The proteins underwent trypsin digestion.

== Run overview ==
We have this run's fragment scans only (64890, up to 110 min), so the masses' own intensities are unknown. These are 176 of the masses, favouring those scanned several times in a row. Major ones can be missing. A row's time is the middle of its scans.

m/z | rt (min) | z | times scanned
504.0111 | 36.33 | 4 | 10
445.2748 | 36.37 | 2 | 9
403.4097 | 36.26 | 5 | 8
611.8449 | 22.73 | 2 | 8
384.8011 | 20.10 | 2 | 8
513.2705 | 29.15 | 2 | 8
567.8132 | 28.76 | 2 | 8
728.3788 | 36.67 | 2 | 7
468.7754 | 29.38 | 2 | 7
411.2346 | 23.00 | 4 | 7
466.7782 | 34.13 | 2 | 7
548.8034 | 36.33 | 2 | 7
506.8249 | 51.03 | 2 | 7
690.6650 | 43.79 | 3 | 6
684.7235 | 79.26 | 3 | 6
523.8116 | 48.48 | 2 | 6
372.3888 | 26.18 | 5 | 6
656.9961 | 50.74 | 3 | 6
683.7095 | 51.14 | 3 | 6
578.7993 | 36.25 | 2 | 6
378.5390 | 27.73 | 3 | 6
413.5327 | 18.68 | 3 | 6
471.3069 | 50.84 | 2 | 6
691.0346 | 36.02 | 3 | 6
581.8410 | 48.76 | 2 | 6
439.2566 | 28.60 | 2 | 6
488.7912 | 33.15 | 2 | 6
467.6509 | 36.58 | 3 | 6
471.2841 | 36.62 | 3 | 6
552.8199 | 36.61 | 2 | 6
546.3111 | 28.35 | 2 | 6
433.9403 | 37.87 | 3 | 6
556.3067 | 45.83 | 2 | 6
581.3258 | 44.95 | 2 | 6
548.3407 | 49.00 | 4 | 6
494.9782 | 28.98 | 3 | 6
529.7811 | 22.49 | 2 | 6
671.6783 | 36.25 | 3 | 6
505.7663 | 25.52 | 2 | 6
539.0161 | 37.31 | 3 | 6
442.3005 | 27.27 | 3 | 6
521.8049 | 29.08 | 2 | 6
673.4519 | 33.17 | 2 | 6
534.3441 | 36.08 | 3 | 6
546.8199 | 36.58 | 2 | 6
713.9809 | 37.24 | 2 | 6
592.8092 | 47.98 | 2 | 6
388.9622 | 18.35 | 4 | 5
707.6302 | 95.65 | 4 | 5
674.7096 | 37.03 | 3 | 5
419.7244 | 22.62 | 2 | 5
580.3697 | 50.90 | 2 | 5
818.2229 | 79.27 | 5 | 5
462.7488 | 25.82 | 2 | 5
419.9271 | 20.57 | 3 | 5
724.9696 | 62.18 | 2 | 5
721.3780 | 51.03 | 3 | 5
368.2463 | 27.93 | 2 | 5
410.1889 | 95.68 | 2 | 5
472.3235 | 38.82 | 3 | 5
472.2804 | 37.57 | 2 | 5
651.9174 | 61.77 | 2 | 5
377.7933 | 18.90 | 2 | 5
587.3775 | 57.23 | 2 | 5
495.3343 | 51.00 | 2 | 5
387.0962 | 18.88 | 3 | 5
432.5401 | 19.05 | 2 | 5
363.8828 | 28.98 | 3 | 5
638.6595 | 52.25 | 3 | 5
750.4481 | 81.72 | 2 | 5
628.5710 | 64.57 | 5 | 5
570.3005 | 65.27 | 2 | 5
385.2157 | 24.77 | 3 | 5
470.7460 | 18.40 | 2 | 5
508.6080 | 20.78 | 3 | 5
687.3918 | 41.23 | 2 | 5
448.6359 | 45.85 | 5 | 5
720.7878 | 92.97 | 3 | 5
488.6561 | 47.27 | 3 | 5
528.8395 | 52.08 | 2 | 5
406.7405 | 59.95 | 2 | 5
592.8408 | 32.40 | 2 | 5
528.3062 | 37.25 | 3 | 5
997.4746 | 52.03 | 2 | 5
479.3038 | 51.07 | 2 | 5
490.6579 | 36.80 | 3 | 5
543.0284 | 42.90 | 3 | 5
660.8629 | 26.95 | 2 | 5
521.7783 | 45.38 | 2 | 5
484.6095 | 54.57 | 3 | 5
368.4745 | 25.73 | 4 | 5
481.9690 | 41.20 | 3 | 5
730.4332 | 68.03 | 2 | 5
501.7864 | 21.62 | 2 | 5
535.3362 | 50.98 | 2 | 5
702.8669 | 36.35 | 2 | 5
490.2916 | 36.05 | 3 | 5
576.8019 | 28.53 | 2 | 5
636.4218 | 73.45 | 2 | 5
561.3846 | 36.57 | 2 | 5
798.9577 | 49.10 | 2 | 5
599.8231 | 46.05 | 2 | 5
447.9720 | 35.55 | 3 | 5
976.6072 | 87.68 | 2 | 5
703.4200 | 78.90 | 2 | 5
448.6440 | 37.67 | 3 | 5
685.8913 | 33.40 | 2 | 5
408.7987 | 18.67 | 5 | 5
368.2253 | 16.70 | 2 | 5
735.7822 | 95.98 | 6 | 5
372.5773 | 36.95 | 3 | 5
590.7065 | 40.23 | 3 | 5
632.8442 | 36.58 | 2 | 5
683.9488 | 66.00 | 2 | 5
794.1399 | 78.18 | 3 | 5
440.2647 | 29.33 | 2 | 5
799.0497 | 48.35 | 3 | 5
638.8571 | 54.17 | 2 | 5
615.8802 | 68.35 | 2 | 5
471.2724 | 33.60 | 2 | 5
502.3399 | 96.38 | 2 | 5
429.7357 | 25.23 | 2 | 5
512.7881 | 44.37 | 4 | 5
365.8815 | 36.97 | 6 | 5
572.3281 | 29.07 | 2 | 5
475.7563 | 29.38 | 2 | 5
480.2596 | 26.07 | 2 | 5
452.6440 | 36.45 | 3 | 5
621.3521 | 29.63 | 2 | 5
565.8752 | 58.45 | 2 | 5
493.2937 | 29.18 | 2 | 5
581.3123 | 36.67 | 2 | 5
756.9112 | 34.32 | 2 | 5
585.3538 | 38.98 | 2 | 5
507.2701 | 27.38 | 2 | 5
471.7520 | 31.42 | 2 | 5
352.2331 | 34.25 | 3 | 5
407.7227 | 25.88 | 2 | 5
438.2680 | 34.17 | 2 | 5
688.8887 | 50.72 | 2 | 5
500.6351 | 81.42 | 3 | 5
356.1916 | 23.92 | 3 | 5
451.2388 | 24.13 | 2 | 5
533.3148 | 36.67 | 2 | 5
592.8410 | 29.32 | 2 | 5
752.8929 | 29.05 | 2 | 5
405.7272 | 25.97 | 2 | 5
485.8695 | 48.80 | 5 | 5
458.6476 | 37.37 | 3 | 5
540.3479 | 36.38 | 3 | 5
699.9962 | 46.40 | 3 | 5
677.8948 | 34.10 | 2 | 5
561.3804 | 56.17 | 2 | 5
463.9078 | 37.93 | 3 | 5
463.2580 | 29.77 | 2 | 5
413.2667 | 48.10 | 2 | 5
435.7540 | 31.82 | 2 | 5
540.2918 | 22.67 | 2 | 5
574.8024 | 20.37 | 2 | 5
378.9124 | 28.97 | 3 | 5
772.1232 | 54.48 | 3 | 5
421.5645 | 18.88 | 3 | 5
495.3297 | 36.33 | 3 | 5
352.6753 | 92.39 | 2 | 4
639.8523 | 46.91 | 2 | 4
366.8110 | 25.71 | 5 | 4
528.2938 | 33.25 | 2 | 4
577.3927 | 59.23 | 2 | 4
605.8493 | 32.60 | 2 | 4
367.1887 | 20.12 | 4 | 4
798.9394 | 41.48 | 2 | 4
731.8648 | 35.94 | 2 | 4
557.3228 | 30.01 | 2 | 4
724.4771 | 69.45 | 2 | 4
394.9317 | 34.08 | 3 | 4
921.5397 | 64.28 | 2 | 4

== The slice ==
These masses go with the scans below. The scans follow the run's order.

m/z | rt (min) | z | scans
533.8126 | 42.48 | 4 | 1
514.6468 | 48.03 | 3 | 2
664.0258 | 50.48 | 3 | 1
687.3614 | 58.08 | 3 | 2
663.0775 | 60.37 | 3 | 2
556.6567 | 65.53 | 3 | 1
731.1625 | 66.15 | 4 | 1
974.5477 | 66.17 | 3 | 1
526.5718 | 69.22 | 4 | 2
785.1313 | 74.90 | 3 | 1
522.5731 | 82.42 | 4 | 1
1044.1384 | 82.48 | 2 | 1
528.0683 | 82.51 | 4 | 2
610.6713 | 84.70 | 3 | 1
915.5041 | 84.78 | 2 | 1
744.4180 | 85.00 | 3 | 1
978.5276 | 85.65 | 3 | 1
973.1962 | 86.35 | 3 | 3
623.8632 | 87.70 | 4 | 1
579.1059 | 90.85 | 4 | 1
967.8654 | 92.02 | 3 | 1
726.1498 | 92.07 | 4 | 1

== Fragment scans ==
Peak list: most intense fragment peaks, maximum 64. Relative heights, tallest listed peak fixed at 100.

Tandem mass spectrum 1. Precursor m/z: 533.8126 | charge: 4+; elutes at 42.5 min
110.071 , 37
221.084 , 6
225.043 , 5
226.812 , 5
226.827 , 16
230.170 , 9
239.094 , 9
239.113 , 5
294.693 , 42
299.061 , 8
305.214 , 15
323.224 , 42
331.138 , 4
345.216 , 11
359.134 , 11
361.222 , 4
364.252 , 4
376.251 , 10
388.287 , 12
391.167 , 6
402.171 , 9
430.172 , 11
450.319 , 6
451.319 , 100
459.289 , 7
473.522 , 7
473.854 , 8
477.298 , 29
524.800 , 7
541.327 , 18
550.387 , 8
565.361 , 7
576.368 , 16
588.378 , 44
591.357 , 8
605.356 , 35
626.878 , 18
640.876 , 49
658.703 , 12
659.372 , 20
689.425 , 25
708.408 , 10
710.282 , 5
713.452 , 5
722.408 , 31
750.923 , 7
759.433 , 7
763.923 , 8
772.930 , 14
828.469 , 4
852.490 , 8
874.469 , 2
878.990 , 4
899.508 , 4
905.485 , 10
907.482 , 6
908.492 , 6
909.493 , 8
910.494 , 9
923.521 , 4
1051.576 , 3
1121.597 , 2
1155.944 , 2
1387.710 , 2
Annotation: 451.32 is y1, 588.38 is y2, 294.69 is y2++, 689.43 is y3, 345.22 is y3++, 852.49 is y4, 477.30 is b5++, 640.88 is b8++, 722.41 is b9++, 772.93 is b10++, 659.37 is y8-H2O++, 763.92 is b10-H2O++, 239.11 is internal TH, 110.07 is Imm-H, 305.21 is whole tag
Best candidate: (+304.21)-HLEIRVMPYTHK(+304.21)
Certainty: 0.90

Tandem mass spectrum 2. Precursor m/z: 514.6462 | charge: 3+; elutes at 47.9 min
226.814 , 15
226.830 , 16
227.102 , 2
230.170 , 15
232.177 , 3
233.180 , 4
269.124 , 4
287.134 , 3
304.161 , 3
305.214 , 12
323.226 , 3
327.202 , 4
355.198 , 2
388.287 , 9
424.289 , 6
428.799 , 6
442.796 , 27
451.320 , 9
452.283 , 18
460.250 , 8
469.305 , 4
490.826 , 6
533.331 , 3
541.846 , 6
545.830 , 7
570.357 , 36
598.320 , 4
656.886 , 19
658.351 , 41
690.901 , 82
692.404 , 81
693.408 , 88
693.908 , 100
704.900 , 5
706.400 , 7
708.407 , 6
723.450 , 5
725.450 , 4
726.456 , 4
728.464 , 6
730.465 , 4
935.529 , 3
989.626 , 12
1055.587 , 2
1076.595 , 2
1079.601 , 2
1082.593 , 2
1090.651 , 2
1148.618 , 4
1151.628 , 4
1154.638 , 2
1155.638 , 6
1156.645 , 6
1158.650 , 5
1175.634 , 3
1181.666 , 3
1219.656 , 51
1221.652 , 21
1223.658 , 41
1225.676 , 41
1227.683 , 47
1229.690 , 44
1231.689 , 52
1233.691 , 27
Annotation: 304.16 is y2, 460.25 is y4, 658.35 is y6, 1090.65 is y7, 545.83 is y7++, 452.28 is b1, 442.80 is b2++, 541.85 is b4++, 570.36 is b5++, 287.13 is y2-NH3, 533.33 is b4-NH3++, 424.29 is a1, 305.21 is whole tag
Best candidate: (+304.21)-FK(+304.21)PTGVER
Certainty: 0.90

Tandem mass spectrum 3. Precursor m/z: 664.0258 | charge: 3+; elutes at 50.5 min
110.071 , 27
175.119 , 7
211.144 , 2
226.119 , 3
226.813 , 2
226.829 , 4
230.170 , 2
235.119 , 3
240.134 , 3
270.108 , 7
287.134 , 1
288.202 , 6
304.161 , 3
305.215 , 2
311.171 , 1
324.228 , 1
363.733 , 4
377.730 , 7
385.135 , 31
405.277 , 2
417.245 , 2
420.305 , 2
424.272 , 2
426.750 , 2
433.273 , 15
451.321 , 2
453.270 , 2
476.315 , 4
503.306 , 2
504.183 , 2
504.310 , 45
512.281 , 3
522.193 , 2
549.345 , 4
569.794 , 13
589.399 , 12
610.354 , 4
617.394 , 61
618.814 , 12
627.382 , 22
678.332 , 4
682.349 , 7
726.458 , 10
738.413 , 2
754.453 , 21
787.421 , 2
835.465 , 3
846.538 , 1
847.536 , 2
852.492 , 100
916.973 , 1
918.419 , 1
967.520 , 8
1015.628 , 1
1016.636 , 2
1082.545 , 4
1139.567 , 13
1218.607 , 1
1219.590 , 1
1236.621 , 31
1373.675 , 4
Annotation: 175.12 is y1, 304.16 is y2, 417.25 is y3, 627.38 is y5, 852.49 is y7, 426.75 is y7++, 967.52 is y8, 1082.55 is y9, 1139.57 is y10, 1236.62 is y11, 618.81 is y11++, 1373.68 is y12, 433.27 is b1, 504.31 is b2, 617.39 is b3, 754.45 is b4, 377.73 is b4++, 512.28 is b7++, 569.79 is b8++, 682.35 is b10++, 787.42 is b12++, 287.13 is y2-NH3, 610.35 is y5-NH3, 738.41 is y6-NH3, 835.47 is y7-NH3, 1219.59 is y11-NH3, 678.33 is y12-H2O++, 1218.61 is b9-NH3, 405.28 is a1, 476.32 is a2, 589.40 is a3, 726.46 is a4, 211.14 is internal PL, 226.12 is internal PQ, 235.12 is internal HP, 270.11 is internal PGD, 324.23 is internal PLI, 385.14 is internal PGDD, 453.27 is internal PLIE, 110.07 is Imm-H, 305.22 is whole tag
Best candidate: (+304.21)-QAIHPGDDPQPLIER
Certainty: 0.99

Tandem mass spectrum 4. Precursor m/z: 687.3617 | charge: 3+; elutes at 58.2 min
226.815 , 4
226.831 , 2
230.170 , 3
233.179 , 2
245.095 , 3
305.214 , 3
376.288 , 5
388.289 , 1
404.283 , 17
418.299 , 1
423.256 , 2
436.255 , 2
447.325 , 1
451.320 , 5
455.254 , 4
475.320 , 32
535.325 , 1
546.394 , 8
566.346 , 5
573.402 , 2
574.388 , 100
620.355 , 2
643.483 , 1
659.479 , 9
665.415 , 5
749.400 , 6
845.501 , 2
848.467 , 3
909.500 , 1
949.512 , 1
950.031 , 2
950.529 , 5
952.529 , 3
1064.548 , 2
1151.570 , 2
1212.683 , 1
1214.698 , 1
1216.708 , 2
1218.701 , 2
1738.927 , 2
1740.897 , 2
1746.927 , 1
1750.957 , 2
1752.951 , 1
Annotation: 451.32 is y1, 566.35 is y2, 665.42 is y3, 909.50 is y5, 455.25 is y5++, 418.30 is b1, 620.36 is b3, 749.40 is b4, 848.47 is b5, 949.51 is b6, 1064.55 is b7, 1151.57 is b8, 845.50 is y5-CH4SO, 423.26 is y5-CH4SO++, 305.21 is whole tag
Best candidate: (+304.21)-LSDEVTDSPM(+15.99)VDK(+304.21)
Certainty: 0.90

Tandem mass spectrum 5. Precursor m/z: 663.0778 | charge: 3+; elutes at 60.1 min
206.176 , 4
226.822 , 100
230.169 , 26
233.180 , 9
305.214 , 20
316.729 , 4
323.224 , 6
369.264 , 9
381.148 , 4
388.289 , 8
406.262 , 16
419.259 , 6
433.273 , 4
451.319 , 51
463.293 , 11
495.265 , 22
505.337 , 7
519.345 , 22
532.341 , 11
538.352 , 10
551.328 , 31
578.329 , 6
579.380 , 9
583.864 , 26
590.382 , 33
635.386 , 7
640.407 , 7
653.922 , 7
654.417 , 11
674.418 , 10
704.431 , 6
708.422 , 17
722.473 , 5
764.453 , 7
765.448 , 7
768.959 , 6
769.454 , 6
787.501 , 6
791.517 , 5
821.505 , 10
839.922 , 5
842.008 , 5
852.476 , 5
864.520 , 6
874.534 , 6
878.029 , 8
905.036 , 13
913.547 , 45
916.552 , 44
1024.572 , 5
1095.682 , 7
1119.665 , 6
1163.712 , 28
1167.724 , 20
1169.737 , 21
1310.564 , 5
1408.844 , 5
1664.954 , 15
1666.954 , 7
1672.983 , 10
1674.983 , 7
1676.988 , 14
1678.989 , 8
Annotation: 451.32 is y1, 579.38 is y2, 708.42 is y3, 821.51 is y4, 1119.67 is y7, 369.26 is b1++, 463.29 is b3++, 583.86 is b5++, 640.41 is b6++, 1408.84 is b7, 768.96 is b8++, 551.33 is y7-H2O++, 305.21 is whole tag, 769.45 is b8++ isotope
Best candidate: (+304.21)-K(+304.21)MGIQLEQK(+304.21)
Certainty: 0.99
Apparently also in the isolation window: (+304.21)-NLAALSK(+304.21) (2+, m/z 662.92): 532.34 is b2, 538.35 is y2, 674.42 is b4, 722.47 is y4, 787.50 is b5, 874.53 is b6

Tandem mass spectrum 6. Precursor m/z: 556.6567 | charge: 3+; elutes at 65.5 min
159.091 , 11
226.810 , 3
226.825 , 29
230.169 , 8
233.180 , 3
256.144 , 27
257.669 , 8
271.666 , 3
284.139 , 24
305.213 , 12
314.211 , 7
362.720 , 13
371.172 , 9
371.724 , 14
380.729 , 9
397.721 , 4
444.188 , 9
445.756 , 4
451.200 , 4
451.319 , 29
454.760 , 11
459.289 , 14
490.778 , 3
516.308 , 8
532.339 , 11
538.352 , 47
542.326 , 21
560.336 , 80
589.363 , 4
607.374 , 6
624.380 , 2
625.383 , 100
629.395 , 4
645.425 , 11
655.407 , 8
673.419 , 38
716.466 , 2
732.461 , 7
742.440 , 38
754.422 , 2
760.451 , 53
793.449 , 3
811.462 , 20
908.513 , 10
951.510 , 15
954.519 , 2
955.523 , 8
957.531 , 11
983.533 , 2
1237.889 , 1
Annotation: 451.32 is y1, 538.35 is y2, 625.38 is y3, 811.46 is y4, 908.51 is y5, 454.76 is y5++, 459.29 is b2, 560.34 is b3, 673.42 is b4, 760.45 is b5, 607.37 is y3-H2O, 793.45 is y4-H2O, 397.72 is y4-NH3++, 445.76 is y5-H2O++, 542.33 is b3-H2O, 655.41 is b4-H2O, 742.44 is b5-H2O, 532.34 is a3, 645.43 is a4, 732.46 is a5, 256.14 is internal PW-CO, 284.14 is internal PW, 371.17 is internal SPW, 159.09 is Imm-W, 305.21 is whole tag
Best candidate: (+304.21)-PGTISPWSSK(+304.21)
Certainty: 0.99

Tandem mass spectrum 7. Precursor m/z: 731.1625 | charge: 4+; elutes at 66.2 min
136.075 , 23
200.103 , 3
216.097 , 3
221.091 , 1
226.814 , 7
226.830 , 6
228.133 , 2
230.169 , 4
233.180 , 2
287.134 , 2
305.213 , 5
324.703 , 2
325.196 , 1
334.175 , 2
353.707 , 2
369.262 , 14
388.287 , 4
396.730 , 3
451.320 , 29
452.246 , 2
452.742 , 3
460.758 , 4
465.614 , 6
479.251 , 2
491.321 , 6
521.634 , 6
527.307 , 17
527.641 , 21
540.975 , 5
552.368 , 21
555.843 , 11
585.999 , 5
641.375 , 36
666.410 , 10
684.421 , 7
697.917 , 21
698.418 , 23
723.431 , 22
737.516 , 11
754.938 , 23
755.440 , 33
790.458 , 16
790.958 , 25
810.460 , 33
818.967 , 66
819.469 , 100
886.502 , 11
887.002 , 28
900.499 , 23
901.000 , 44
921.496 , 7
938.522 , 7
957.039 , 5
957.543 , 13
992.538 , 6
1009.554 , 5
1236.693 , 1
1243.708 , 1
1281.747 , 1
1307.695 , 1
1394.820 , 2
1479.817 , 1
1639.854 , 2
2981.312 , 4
Annotation: 451.32 is y1, 552.37 is y2, 666.41 is y3, 723.43 is y4, 810.46 is y5, 938.52 is y6, 1009.55 is y7, 737.52 is b1, 369.26 is b1++, 491.32 is b3++, 555.84 is b4++, 1281.75 is b6, 641.38 is b6++, 1394.82 is b7, 697.92 is b7++, 754.94 is b8++, 790.46 is b9++, 818.97 is b10++, 900.50 is b11++, 957.04 is b12++, 324.70 is y3-H2O++, 325.20 is y3-NH3++, 353.71 is y4-NH3++, 396.73 is y5-H2O++, 921.50 is y6-NH3, 460.76 is y6-H2O++, 992.54 is y7-NH3, 200.10 is internal AQ, 216.10 is internal QS, 221.09 is internal GY, 228.13 is internal NL, 287.13 is internal AQS, 334.18 is internal GYL, 136.08 is Imm-Y, 305.21 is whole tag, 698.42 is b7++ isotope, 755.44 is b8++ isotope, 790.96 is b9++ isotope, 819.47 is b10++ isotope, 901.00 is b11++ isotope
Best candidate: (+304.21)-K(+304.21)PFEGNLNAGYLAQSGNTK(+304.21)
Certainty: 0.99

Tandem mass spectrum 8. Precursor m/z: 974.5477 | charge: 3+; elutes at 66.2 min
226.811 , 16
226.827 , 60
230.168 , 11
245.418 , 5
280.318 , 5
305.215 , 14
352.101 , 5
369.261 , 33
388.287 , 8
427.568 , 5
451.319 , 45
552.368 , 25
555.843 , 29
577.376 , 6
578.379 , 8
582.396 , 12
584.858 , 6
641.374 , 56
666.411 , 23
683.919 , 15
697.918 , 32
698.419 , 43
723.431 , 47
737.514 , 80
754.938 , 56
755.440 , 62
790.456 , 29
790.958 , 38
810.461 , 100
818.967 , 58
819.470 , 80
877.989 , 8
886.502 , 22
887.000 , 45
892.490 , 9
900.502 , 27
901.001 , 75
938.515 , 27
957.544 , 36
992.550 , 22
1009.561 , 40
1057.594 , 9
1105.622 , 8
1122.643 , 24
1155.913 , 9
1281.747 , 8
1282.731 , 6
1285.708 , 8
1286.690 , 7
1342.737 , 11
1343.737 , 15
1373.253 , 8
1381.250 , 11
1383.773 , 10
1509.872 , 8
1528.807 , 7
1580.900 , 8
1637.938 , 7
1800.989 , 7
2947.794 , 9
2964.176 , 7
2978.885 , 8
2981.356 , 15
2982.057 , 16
The same neutral mass as scan 7, in a different charge state and at about the same time. Recurring here: scan 7's b11++, y1, y2, y3, y4, y5, y6 and y7.
Annotation: 451.32 is y1, 552.37 is y2, 666.41 is y3, 723.43 is y4, 810.46 is y5, 938.52 is y6, 1009.56 is y7, 1122.64 is y8, 1285.71 is y9, 1342.74 is y10, 737.51 is b1, 369.26 is b1++, 555.84 is b4++, 1281.75 is b6, 641.37 is b6++, 697.92 is b7++, 754.94 is b8++, 790.46 is b9++, 818.97 is b10++, 900.50 is b11++, 992.55 is b13++, 1105.62 is y8-NH3, 305.22 is whole tag, 698.42 is b7++ isotope, 755.44 is b8++ isotope, 790.96 is b9++ isotope, 819.47 is b10++ isotope, 1343.74 is y10 isotope
Best candidate: (+304.21)-K(+304.21)PFEGNLNAGYLAQSGNTK(+304.21)
Certainty: 0.99

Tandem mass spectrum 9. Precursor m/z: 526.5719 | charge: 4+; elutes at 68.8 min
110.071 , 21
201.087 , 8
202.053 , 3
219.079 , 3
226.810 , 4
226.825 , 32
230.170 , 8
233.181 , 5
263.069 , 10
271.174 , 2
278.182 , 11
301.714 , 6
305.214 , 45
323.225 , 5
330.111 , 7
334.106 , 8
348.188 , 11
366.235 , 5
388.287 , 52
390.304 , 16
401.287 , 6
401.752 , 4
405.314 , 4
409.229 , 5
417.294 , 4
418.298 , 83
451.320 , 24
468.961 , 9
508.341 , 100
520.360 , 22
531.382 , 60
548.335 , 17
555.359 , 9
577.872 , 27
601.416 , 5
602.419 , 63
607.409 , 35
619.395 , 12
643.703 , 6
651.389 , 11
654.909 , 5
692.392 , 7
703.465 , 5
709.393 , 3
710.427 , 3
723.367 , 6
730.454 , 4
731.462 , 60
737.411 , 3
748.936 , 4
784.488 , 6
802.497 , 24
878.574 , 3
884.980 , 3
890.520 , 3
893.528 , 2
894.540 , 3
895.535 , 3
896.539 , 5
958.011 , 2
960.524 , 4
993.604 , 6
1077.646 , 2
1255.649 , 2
Annotation: 451.32 is y1, 508.34 is y2, 607.41 is y3, 520.36 is y4++, 577.87 is y5++, 651.39 is y6++, 418.30 is b1, 531.38 is b2, 602.42 is b3, 731.46 is b4, 802.50 is b5, 748.94 is b8++, 619.40 is y6-CH4SO++, 784.49 is b5-H2O, 390.30 is a1, 703.47 is a4, 201.09 is internal AE, 219.08 is internal AM(+15.99), 263.07 is internal M(+15.99)D, 334.11 is internal AM(+15.99)D, 548.34 is internal DK(+304.21), 305.21 is whole tag
Best candidate: (+304.21)-LIAEAM(+15.99)DK(+304.21)VGK(+304.21)
Certainty: 0.99

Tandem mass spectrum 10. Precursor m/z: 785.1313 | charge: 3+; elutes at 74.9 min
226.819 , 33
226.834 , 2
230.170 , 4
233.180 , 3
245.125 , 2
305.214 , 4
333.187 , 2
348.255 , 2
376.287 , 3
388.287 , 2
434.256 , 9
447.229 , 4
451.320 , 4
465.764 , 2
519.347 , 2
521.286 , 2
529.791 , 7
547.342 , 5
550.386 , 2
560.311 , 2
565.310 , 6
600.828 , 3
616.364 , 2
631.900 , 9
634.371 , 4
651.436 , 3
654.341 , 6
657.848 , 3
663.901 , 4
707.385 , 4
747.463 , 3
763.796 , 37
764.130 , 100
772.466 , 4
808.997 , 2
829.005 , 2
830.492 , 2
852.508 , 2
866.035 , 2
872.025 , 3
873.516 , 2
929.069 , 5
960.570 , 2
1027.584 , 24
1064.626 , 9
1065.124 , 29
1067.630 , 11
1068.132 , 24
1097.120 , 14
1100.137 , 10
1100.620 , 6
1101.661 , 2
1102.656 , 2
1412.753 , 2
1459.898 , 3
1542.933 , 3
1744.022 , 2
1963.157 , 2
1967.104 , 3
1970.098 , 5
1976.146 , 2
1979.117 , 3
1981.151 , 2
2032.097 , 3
Annotation: 333.19 is y3, 447.23 is y4, 560.31 is y5, 873.52 is y8, 465.76 is y9++, 1027.58 is y10, 1459.90 is y11, 960.57 is y15++, 434.26 is b1, 547.34 is b2, 634.37 is b3, 747.46 is b4, 663.90 is b6++, 245.13 is y2-NH3, 1542.93 is y12-CH4SO, 616.36 is b3-H2O, 830.49 is b5-CH4SO, 519.35 is a2, 763.80 is precursor-CH4SO+++, 305.21 is whole tag, 764.13 is precursor-CH4SO+++ isotope
Best candidate: (+304.21)-EISLM(+15.99)K(+304.21)PGSLLINASR
Certainty: 0.99

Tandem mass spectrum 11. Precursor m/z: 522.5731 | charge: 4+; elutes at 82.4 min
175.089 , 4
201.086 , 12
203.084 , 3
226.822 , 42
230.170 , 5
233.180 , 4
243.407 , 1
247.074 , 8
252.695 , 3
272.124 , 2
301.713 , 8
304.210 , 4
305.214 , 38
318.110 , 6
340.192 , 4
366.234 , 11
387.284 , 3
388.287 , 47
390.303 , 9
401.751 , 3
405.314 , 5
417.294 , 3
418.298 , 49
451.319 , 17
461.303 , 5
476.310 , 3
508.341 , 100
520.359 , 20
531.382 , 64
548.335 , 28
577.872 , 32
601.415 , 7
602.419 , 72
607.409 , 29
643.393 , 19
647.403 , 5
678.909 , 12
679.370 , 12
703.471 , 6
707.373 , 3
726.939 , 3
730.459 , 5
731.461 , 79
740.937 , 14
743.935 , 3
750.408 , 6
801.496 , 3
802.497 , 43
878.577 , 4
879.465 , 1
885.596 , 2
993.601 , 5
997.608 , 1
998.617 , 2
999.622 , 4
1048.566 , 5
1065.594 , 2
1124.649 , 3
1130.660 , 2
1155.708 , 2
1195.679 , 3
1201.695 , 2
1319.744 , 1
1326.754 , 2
Against scan 9, the neutral mass is about 16.00 Da lighter. Recurring here: that scan's b3, b4, b5, y1, y2, y3, y4++ and y5++. Shifted by that mass, divided by the ion's charge: that scan's b8++ to 740.94, y6++ to 643.39.
Annotation: 451.32 is y1, 508.34 is y2, 607.41 is y3, 304.21 is y3++, 520.36 is y4++, 577.87 is y5++, 643.39 is y6++, 678.91 is y7++, 418.30 is b1, 531.38 is b2, 602.42 is b3, 731.46 is b4, 802.50 is b5, 1048.57 is b7, 740.94 is b8++, 390.30 is a1, 175.09 is internal AM-CO, 201.09 is internal AE, 203.08 is internal AM, 247.07 is internal MD, 272.12 is internal AEA, 318.11 is internal AMD, 548.34 is internal DK(+304.21), 647.40 is internal DK(+304.21)V, 750.41 is internal AMDK(+304.21), 305.21 is whole tag
Best candidate: (+304.21)-LIAEAMDK(+304.21)VGK(+304.21)
Certainty: 0.99

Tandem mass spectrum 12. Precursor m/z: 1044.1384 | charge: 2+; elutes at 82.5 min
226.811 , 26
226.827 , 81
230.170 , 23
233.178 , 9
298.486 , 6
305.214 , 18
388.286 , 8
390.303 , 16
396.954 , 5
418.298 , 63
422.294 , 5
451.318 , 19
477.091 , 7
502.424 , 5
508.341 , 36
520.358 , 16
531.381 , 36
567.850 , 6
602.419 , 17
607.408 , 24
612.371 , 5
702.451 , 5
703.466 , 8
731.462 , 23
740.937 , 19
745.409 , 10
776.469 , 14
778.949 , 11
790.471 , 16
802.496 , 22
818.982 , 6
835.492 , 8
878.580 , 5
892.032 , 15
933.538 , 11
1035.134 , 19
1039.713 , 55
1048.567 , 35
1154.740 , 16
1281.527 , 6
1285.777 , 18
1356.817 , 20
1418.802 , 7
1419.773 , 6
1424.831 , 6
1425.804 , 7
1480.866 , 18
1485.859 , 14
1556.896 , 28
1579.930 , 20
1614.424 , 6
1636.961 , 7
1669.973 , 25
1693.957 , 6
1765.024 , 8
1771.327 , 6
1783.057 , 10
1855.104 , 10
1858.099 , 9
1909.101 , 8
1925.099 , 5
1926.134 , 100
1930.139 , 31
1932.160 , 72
The same neutral mass as scan 11, at another charge and at about the same time. Recurring here: scan 11's b3, b4, b5, b7, b8++, y1, y2 and y3.
Annotation: 451.32 is y1, 508.34 is y2, 607.41 is y3, 1039.71 is y4, 1154.74 is y5, 1285.78 is y6, 1356.82 is y7, 1485.86 is y8, 1556.90 is y9, 778.95 is y9++, 1669.97 is y10, 835.49 is y10++, 418.30 is b1, 531.38 is b2, 602.42 is b3, 731.46 is b4, 802.50 is b5, 933.54 is b6, 1048.57 is b7, 1480.87 is b8, 740.94 is b8++, 1579.93 is b9, 790.47 is b9++, 1636.96 is b10, 818.98 is b10++, 390.30 is a1, 703.47 is a4, 1035.13 is precursor-H2O++, 305.21 is whole tag
Best candidate: (+304.21)-LIAEAMDK(+304.21)VGK(+304.21)
Certainty: 0.99

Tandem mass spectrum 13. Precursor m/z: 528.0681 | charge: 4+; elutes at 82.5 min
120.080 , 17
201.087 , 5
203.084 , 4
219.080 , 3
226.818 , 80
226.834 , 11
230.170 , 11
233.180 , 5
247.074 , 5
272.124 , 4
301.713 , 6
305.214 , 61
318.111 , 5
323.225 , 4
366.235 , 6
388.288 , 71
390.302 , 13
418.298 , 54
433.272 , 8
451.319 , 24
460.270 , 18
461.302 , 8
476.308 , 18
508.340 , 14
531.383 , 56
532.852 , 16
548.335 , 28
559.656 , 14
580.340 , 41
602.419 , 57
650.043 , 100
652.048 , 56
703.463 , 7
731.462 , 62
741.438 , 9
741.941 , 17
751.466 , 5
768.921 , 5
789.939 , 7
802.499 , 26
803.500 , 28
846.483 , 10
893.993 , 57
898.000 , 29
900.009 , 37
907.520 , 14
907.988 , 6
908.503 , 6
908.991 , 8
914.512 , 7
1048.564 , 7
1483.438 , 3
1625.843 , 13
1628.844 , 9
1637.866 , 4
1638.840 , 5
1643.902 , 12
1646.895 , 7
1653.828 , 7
Relative to scan 11, the neutral mass is about 21.98 Da heavier. The peaks in common include that scan's b1, b2, b3, b4, b5, y1 and y2.
Annotation: 451.32 is y1, 508.34 is y2, 460.27 is y7+++, 789.94 is y9++, 846.48 is y10++, 418.30 is b1, 531.38 is b2, 602.42 is b3, 731.46 is b4, 802.50 is b5, 390.30 is a1, 703.46 is a4, 272.12 is internal AEA, 305.21 is whole tag
Best candidate: (+304.21)-LIAEAMDK(+304.21)VGK(+304.21) with a sodium ion in place of a proton (+21.982 Da) (unlocalised)
Certainty: 0.90

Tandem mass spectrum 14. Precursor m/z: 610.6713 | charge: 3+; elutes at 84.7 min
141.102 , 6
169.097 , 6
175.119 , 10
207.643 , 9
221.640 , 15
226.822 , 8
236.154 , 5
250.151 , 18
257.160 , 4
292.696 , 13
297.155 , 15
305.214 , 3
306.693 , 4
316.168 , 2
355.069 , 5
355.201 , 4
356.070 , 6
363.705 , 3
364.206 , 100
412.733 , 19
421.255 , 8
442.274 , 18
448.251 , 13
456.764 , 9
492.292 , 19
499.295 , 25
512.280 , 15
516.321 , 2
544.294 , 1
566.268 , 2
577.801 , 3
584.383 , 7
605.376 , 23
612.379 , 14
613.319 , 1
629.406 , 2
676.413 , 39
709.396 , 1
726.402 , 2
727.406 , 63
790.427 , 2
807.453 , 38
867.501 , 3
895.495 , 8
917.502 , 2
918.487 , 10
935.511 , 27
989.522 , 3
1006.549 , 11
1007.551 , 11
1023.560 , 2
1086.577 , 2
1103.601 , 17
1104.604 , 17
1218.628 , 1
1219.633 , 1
Annotation: 175.12 is y1, 421.26 is y3, 492.29 is y4, 605.38 is y5, 676.41 is y6, 807.45 is y7, 935.51 is y8, 1006.55 is y9, 1103.60 is y10, 1218.63 is y11, 442.27 is b1, 221.64 is b1++, 499.30 is b2, 250.15 is b2++, 612.38 is b3, 306.69 is b3++, 727.41 is b4, 364.21 is b4++, 412.73 is b5++, 895.50 is b6, 448.25 is b6++, 1023.56 is b7, 512.28 is b7++, 577.80 is b8++, 613.32 is b9++, 257.16 is y2-NH3, 790.43 is y7-NH3, 918.49 is y8-NH3, 989.52 is y9-NH3, 1086.58 is y10-NH3, 709.40 is b4-H2O, 355.20 is b4-H2O++, 584.38 is a3, 867.50 is a6, 141.10 is internal PA-CO, 169.10 is internal PA, 297.16 is internal PAQ, 316.17 is internal MAL, 305.21 is whole tag, 1007.55 is y9 isotope, 1104.60 is y10 isotope, 1219.63 is y11 isotope
Best candidate: (+304.21)-HGLDPAQMALAFVR
Certainty: 0.99

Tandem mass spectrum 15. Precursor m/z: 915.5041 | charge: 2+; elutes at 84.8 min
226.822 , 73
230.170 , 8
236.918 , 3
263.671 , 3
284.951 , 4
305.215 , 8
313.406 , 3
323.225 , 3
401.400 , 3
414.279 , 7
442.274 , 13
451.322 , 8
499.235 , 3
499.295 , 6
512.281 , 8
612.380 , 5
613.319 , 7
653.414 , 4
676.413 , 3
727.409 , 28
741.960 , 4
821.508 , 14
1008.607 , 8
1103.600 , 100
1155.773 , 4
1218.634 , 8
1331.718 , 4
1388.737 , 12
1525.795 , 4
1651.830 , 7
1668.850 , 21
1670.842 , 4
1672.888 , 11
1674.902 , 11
Same neutral mass as scan 14, at another charge and at about the same time. Recurring here: that scan's b2, b3, b4, b7++, b9++, y6, y10 and y11.
Annotation: 676.41 is y6, 1103.60 is y10, 1218.63 is y11, 1331.72 is y12, 1388.74 is y13, 442.27 is b1, 499.30 is b2, 612.38 is b3, 727.41 is b4, 512.28 is b7++, 613.32 is b9++, 414.28 is a1, 499.24 is internal PAQMA, 305.22 is whole tag
Best candidate: (+304.21)-HGLDPAQMALAFVR
Certainty: 0.99

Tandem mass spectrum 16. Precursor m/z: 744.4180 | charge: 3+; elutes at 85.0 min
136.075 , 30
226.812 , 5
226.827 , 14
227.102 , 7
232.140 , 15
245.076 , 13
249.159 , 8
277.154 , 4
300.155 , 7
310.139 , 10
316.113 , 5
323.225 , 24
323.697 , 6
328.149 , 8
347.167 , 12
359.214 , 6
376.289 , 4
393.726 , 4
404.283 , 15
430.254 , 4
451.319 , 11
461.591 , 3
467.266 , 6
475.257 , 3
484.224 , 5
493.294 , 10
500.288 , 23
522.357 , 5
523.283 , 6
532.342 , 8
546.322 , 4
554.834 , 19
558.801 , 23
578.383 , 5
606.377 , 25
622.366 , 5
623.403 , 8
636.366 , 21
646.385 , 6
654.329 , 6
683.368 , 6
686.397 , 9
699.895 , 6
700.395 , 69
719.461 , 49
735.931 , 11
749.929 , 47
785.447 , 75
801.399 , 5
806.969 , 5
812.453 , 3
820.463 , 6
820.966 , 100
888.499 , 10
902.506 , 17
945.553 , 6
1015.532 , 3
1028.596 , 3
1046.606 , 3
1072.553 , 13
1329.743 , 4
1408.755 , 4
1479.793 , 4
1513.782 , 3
Annotation: 232.14 is y2, 347.17 is y3, 484.22 is y4, 654.33 is y6, 801.40 is y7, 1015.53 is y9, 1072.55 is y10, 493.29 is b2, 606.38 is b3, 719.46 is b4, 945.55 is b6, 1046.61 is b7, 1028.60 is b7-H2O, 578.38 is a3
Best candidate: (+304.21)-STILPETIGLTFAVHN(+0.98)GR
Certainty: 0.99

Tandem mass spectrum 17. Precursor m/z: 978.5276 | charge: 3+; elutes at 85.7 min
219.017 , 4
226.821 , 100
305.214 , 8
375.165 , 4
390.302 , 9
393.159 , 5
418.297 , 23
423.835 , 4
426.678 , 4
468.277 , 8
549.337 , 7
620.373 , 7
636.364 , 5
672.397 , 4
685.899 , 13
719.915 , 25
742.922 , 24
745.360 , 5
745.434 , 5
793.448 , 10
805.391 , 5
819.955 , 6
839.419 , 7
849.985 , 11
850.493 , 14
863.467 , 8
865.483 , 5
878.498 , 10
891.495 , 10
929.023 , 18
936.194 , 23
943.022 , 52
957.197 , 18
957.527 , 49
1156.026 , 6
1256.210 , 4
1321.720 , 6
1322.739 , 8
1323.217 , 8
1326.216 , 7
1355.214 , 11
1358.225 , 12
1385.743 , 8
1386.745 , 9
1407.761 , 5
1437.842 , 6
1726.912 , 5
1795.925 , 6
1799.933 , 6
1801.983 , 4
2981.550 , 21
Annotation: 468.28 is b1, 839.42 is b5, 636.36 is b6++, 685.90 is b7++, 742.92 is b8++, 819.96 is b10++, 863.47 is b11++, 805.39 is y7-CH4SO, 426.68 is y7-NH3++, 1385.74 is y13-CH4SO, 957.20 is precursor-CH4SO+++, 305.21 is whole tag, 957.53 is precursor-CH4SO+++ isotope, 1386.75 is y13-CH4SO isotope
Best candidate: (+304.21)-YAGQDK(+304.21)VNPGSIILSAEM(+15.99)M(+15.99)LR
Certainty: 0.90

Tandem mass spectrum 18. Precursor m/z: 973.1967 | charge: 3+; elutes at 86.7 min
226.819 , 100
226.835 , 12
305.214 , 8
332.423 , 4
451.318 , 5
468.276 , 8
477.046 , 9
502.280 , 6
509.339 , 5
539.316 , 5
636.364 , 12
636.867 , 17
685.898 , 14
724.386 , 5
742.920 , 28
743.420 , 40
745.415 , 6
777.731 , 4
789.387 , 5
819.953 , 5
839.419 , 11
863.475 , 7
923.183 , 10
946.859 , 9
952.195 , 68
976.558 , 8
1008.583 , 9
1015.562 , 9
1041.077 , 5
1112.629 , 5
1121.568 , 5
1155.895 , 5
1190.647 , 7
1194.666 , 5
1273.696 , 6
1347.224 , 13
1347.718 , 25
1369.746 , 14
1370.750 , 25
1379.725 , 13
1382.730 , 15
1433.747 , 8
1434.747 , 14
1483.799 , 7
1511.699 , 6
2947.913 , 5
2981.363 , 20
Relative to scan 17, the neutral mass is about 15.99 Da lighter. Shared peaks include scan 17's b1, b5, b6++, b7++, b8++, b10++ and b11++.
Annotation: 1433.75 is y13, 468.28 is b1, 539.32 is b2, 839.42 is b5, 636.36 is b6++, 685.90 is b7++, 742.92 is b8++, 819.95 is b10++, 863.48 is b11++, 976.56 is b13++, 502.28 is y4-CH4SO, 789.39 is y7-CH4SO, 1015.56 is y9-CH4SO, 1369.75 is y13-CH4SO, 1483.80 is y14-CH4SO, 305.21 is whole tag, 636.87 is b6++ isotope, 743.42 is b8++ isotope
Best candidate: (+304.21)-YAGQDK(+304.21)VNPGSIILSAEMM(+15.99)LR
Certainty: 0.55
Also possible: (+304.21)-YAGQDK(+304.21)VNPGSIILSAEM(+15.99)MLR, 0.40
The site of the modification is ambiguous.

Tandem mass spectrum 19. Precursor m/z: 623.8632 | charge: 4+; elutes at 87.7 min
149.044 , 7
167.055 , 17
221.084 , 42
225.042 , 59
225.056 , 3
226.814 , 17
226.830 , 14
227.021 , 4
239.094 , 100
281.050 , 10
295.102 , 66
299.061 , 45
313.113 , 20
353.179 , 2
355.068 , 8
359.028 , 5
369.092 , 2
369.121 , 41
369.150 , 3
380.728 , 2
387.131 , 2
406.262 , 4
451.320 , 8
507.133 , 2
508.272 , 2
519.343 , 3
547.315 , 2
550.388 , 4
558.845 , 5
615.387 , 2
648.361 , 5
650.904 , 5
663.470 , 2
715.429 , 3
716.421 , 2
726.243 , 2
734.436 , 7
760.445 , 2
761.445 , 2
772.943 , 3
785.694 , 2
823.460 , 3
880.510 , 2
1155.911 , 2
Annotation: 558.85 is y7++, 615.39 is y8++, 650.90 is y9++, 715.43 is y10++, 772.94 is y11++, 823.46 is y12++, 406.26 is b1, 519.34 is b2, 734.44 is b4, 716.42 is b4-H2O
Best candidate: (+304.21)-TISQLTDEAINALK(+304.21)NPR
Certainty: 0.90

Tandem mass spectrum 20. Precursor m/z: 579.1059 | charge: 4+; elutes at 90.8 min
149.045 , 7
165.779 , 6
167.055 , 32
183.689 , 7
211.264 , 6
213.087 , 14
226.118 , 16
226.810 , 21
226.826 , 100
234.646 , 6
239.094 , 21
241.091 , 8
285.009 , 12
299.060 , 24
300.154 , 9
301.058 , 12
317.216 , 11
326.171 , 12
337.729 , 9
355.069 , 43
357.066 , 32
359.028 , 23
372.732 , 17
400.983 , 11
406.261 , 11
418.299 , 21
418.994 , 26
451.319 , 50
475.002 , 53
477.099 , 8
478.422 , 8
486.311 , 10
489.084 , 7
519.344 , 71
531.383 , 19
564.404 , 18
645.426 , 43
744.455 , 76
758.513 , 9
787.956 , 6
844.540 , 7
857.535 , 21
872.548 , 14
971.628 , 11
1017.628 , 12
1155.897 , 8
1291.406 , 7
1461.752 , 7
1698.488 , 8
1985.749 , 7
Annotation: 451.32 is y1, 564.40 is y2, 1017.63 is y6, 418.30 is b1, 531.38 is b2, 645.43 is b3, 758.51 is b4, 872.55 is b5, 971.63 is b6
Best candidate: (+304.21)-ILNINVPDLPLDQIK(+304.21)
Certainty: 0.99

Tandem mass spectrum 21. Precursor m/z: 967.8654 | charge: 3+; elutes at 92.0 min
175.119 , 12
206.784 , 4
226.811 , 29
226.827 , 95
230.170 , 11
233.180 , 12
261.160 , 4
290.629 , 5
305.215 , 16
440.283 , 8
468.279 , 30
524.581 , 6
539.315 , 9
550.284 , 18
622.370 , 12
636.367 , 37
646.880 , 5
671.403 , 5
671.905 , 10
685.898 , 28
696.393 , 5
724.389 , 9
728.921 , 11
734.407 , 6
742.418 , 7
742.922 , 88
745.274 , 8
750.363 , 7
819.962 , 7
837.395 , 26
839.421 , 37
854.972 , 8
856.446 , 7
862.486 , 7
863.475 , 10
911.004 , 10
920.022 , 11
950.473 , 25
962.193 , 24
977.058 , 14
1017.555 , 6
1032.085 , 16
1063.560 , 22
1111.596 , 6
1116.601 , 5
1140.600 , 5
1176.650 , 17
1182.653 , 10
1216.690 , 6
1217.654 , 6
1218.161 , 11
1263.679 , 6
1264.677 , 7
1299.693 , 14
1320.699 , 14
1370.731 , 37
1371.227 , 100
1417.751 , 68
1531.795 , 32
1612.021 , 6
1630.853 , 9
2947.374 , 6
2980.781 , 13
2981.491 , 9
Against scan 17, the neutral mass is about 31.99 Da lighter. The peaks in common include scan 17's b1, b5, b6++, b7++, b8++, b10++ and b11++.
Annotation: 175.12 is y1, 550.28 is y4, 750.36 is y6, 837.40 is y7, 950.47 is y8, 1063.56 is y9, 1176.65 is y10, 1263.68 is y11, 1320.70 is y12, 1417.75 is y13, 1531.80 is y14, 1630.85 is y15, 1032.09 is y16++, 1217.65 is y20++, 468.28 is b1, 539.32 is b2, 724.39 is b4, 839.42 is b5, 636.37 is b6++, 685.90 is b7++, 742.92 is b8++, 819.96 is b10++, 863.48 is b11++, 920.02 is b12++, 734.41 is b8-NH3++, 854.97 is b11-NH3++, 911.00 is b12-H2O++, 440.28 is a1, 962.19 is precursor-NH3+++, 305.22 is whole tag, 1218.16 is y20++ isotope, 1264.68 is y11 isotope
Best candidate: (+304.21)-YAGQDK(+304.21)VNPGSIILSAEMMLR
Certainty: 0.99

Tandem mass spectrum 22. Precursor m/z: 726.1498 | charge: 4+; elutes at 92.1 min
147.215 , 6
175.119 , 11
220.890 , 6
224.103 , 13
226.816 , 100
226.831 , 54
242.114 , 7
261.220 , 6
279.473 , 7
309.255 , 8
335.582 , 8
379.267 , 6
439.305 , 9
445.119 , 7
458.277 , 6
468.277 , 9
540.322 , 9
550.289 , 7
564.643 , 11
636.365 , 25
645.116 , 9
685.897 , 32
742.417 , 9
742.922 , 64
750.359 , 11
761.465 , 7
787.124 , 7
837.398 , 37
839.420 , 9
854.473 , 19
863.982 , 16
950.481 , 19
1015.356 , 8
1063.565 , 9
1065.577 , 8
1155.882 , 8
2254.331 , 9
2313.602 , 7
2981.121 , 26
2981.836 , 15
Same neutral mass as scan 21, in a different charge state and at about the same time. The peaks in common include that scan's b7++, b8++, y1, y4, y6, y7, y8 and y9.
Annotation: 175.12 is y1, 550.29 is y4, 750.36 is y6, 837.40 is y7, 950.48 is y8, 1063.57 is y9, 468.28 is b1, 839.42 is b5, 636.37 is b6++, 685.90 is b7++, 742.92 is b8++, 854.47 is b11-H2O++, 224.10 is internal PGS-H2O, 242.11 is internal PGS
Best candidate: (+304.21)-YAGQDK(+304.21)VNPGSIILSAEMMLR
Certainty: 0.99

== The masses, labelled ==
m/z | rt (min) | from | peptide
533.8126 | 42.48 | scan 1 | (+304.21)-HLEIRVMPYTHK(+304.21)
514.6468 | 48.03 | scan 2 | (+304.21)-FK(+304.21)PTGVER
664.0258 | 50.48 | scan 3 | (+304.21)-QAIHPGDDPQPLIER
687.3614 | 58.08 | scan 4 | (+304.21)-LSDEVTDSPM(+15.99)VDK(+304.21)
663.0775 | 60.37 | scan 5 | (+304.21)-K(+304.21)MGIQLEQK(+304.21)
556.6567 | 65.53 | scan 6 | (+304.21)-PGTISPWSSK(+304.21)
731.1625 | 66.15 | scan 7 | (+304.21)-K(+304.21)PFEGNLNAGYLAQSGNTK(+304.21)
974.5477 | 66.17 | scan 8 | (+304.21)-K(+304.21)PFEGNLNAGYLAQSGNTK(+304.21)
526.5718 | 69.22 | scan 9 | (+304.21)-LIAEAM(+15.99)DK(+304.21)VGK(+304.21)
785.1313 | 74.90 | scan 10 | (+304.21)-EISLM(+15.99)K(+304.21)PGSLLINASR
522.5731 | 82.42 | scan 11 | (+304.21)-LIAEAMDK(+304.21)VGK(+304.21)
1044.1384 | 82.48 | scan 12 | (+304.21)-LIAEAMDK(+304.21)VGK(+304.21)
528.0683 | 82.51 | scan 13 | (+304.21)-LIAEAMDK(+304.21)VGK(+304.21), carrying a sodium ion in place of a proton (+21.982 Da) at an undetermined site
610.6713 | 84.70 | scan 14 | (+304.21)-HGLDPAQMALAFVR
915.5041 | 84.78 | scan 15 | (+304.21)-HGLDPAQMALAFVR
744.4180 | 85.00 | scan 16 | (+304.21)-STILPETIGLTFAVHN(+0.98)GR
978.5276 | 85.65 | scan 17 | (+304.21)-YAGQDK(+304.21)VNPGSIILSAEM(+15.99)M(+15.99)LR
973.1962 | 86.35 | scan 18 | (+304.21)-YAGQDK(+304.21)VNPGSIILSAEMM(+15.99)LR (site uncertain)
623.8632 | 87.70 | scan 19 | (+304.21)-TISQLTDEAINALK(+304.21)NPR
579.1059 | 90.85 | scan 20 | (+304.21)-ILNINVPDLPLDQIK(+304.21)
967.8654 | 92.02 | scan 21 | (+304.21)-YAGQDK(+304.21)VNPGSIILSAEMMLR
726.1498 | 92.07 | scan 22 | (+304.21)-YAGQDK(+304.21)VNPGSIILSAEMMLR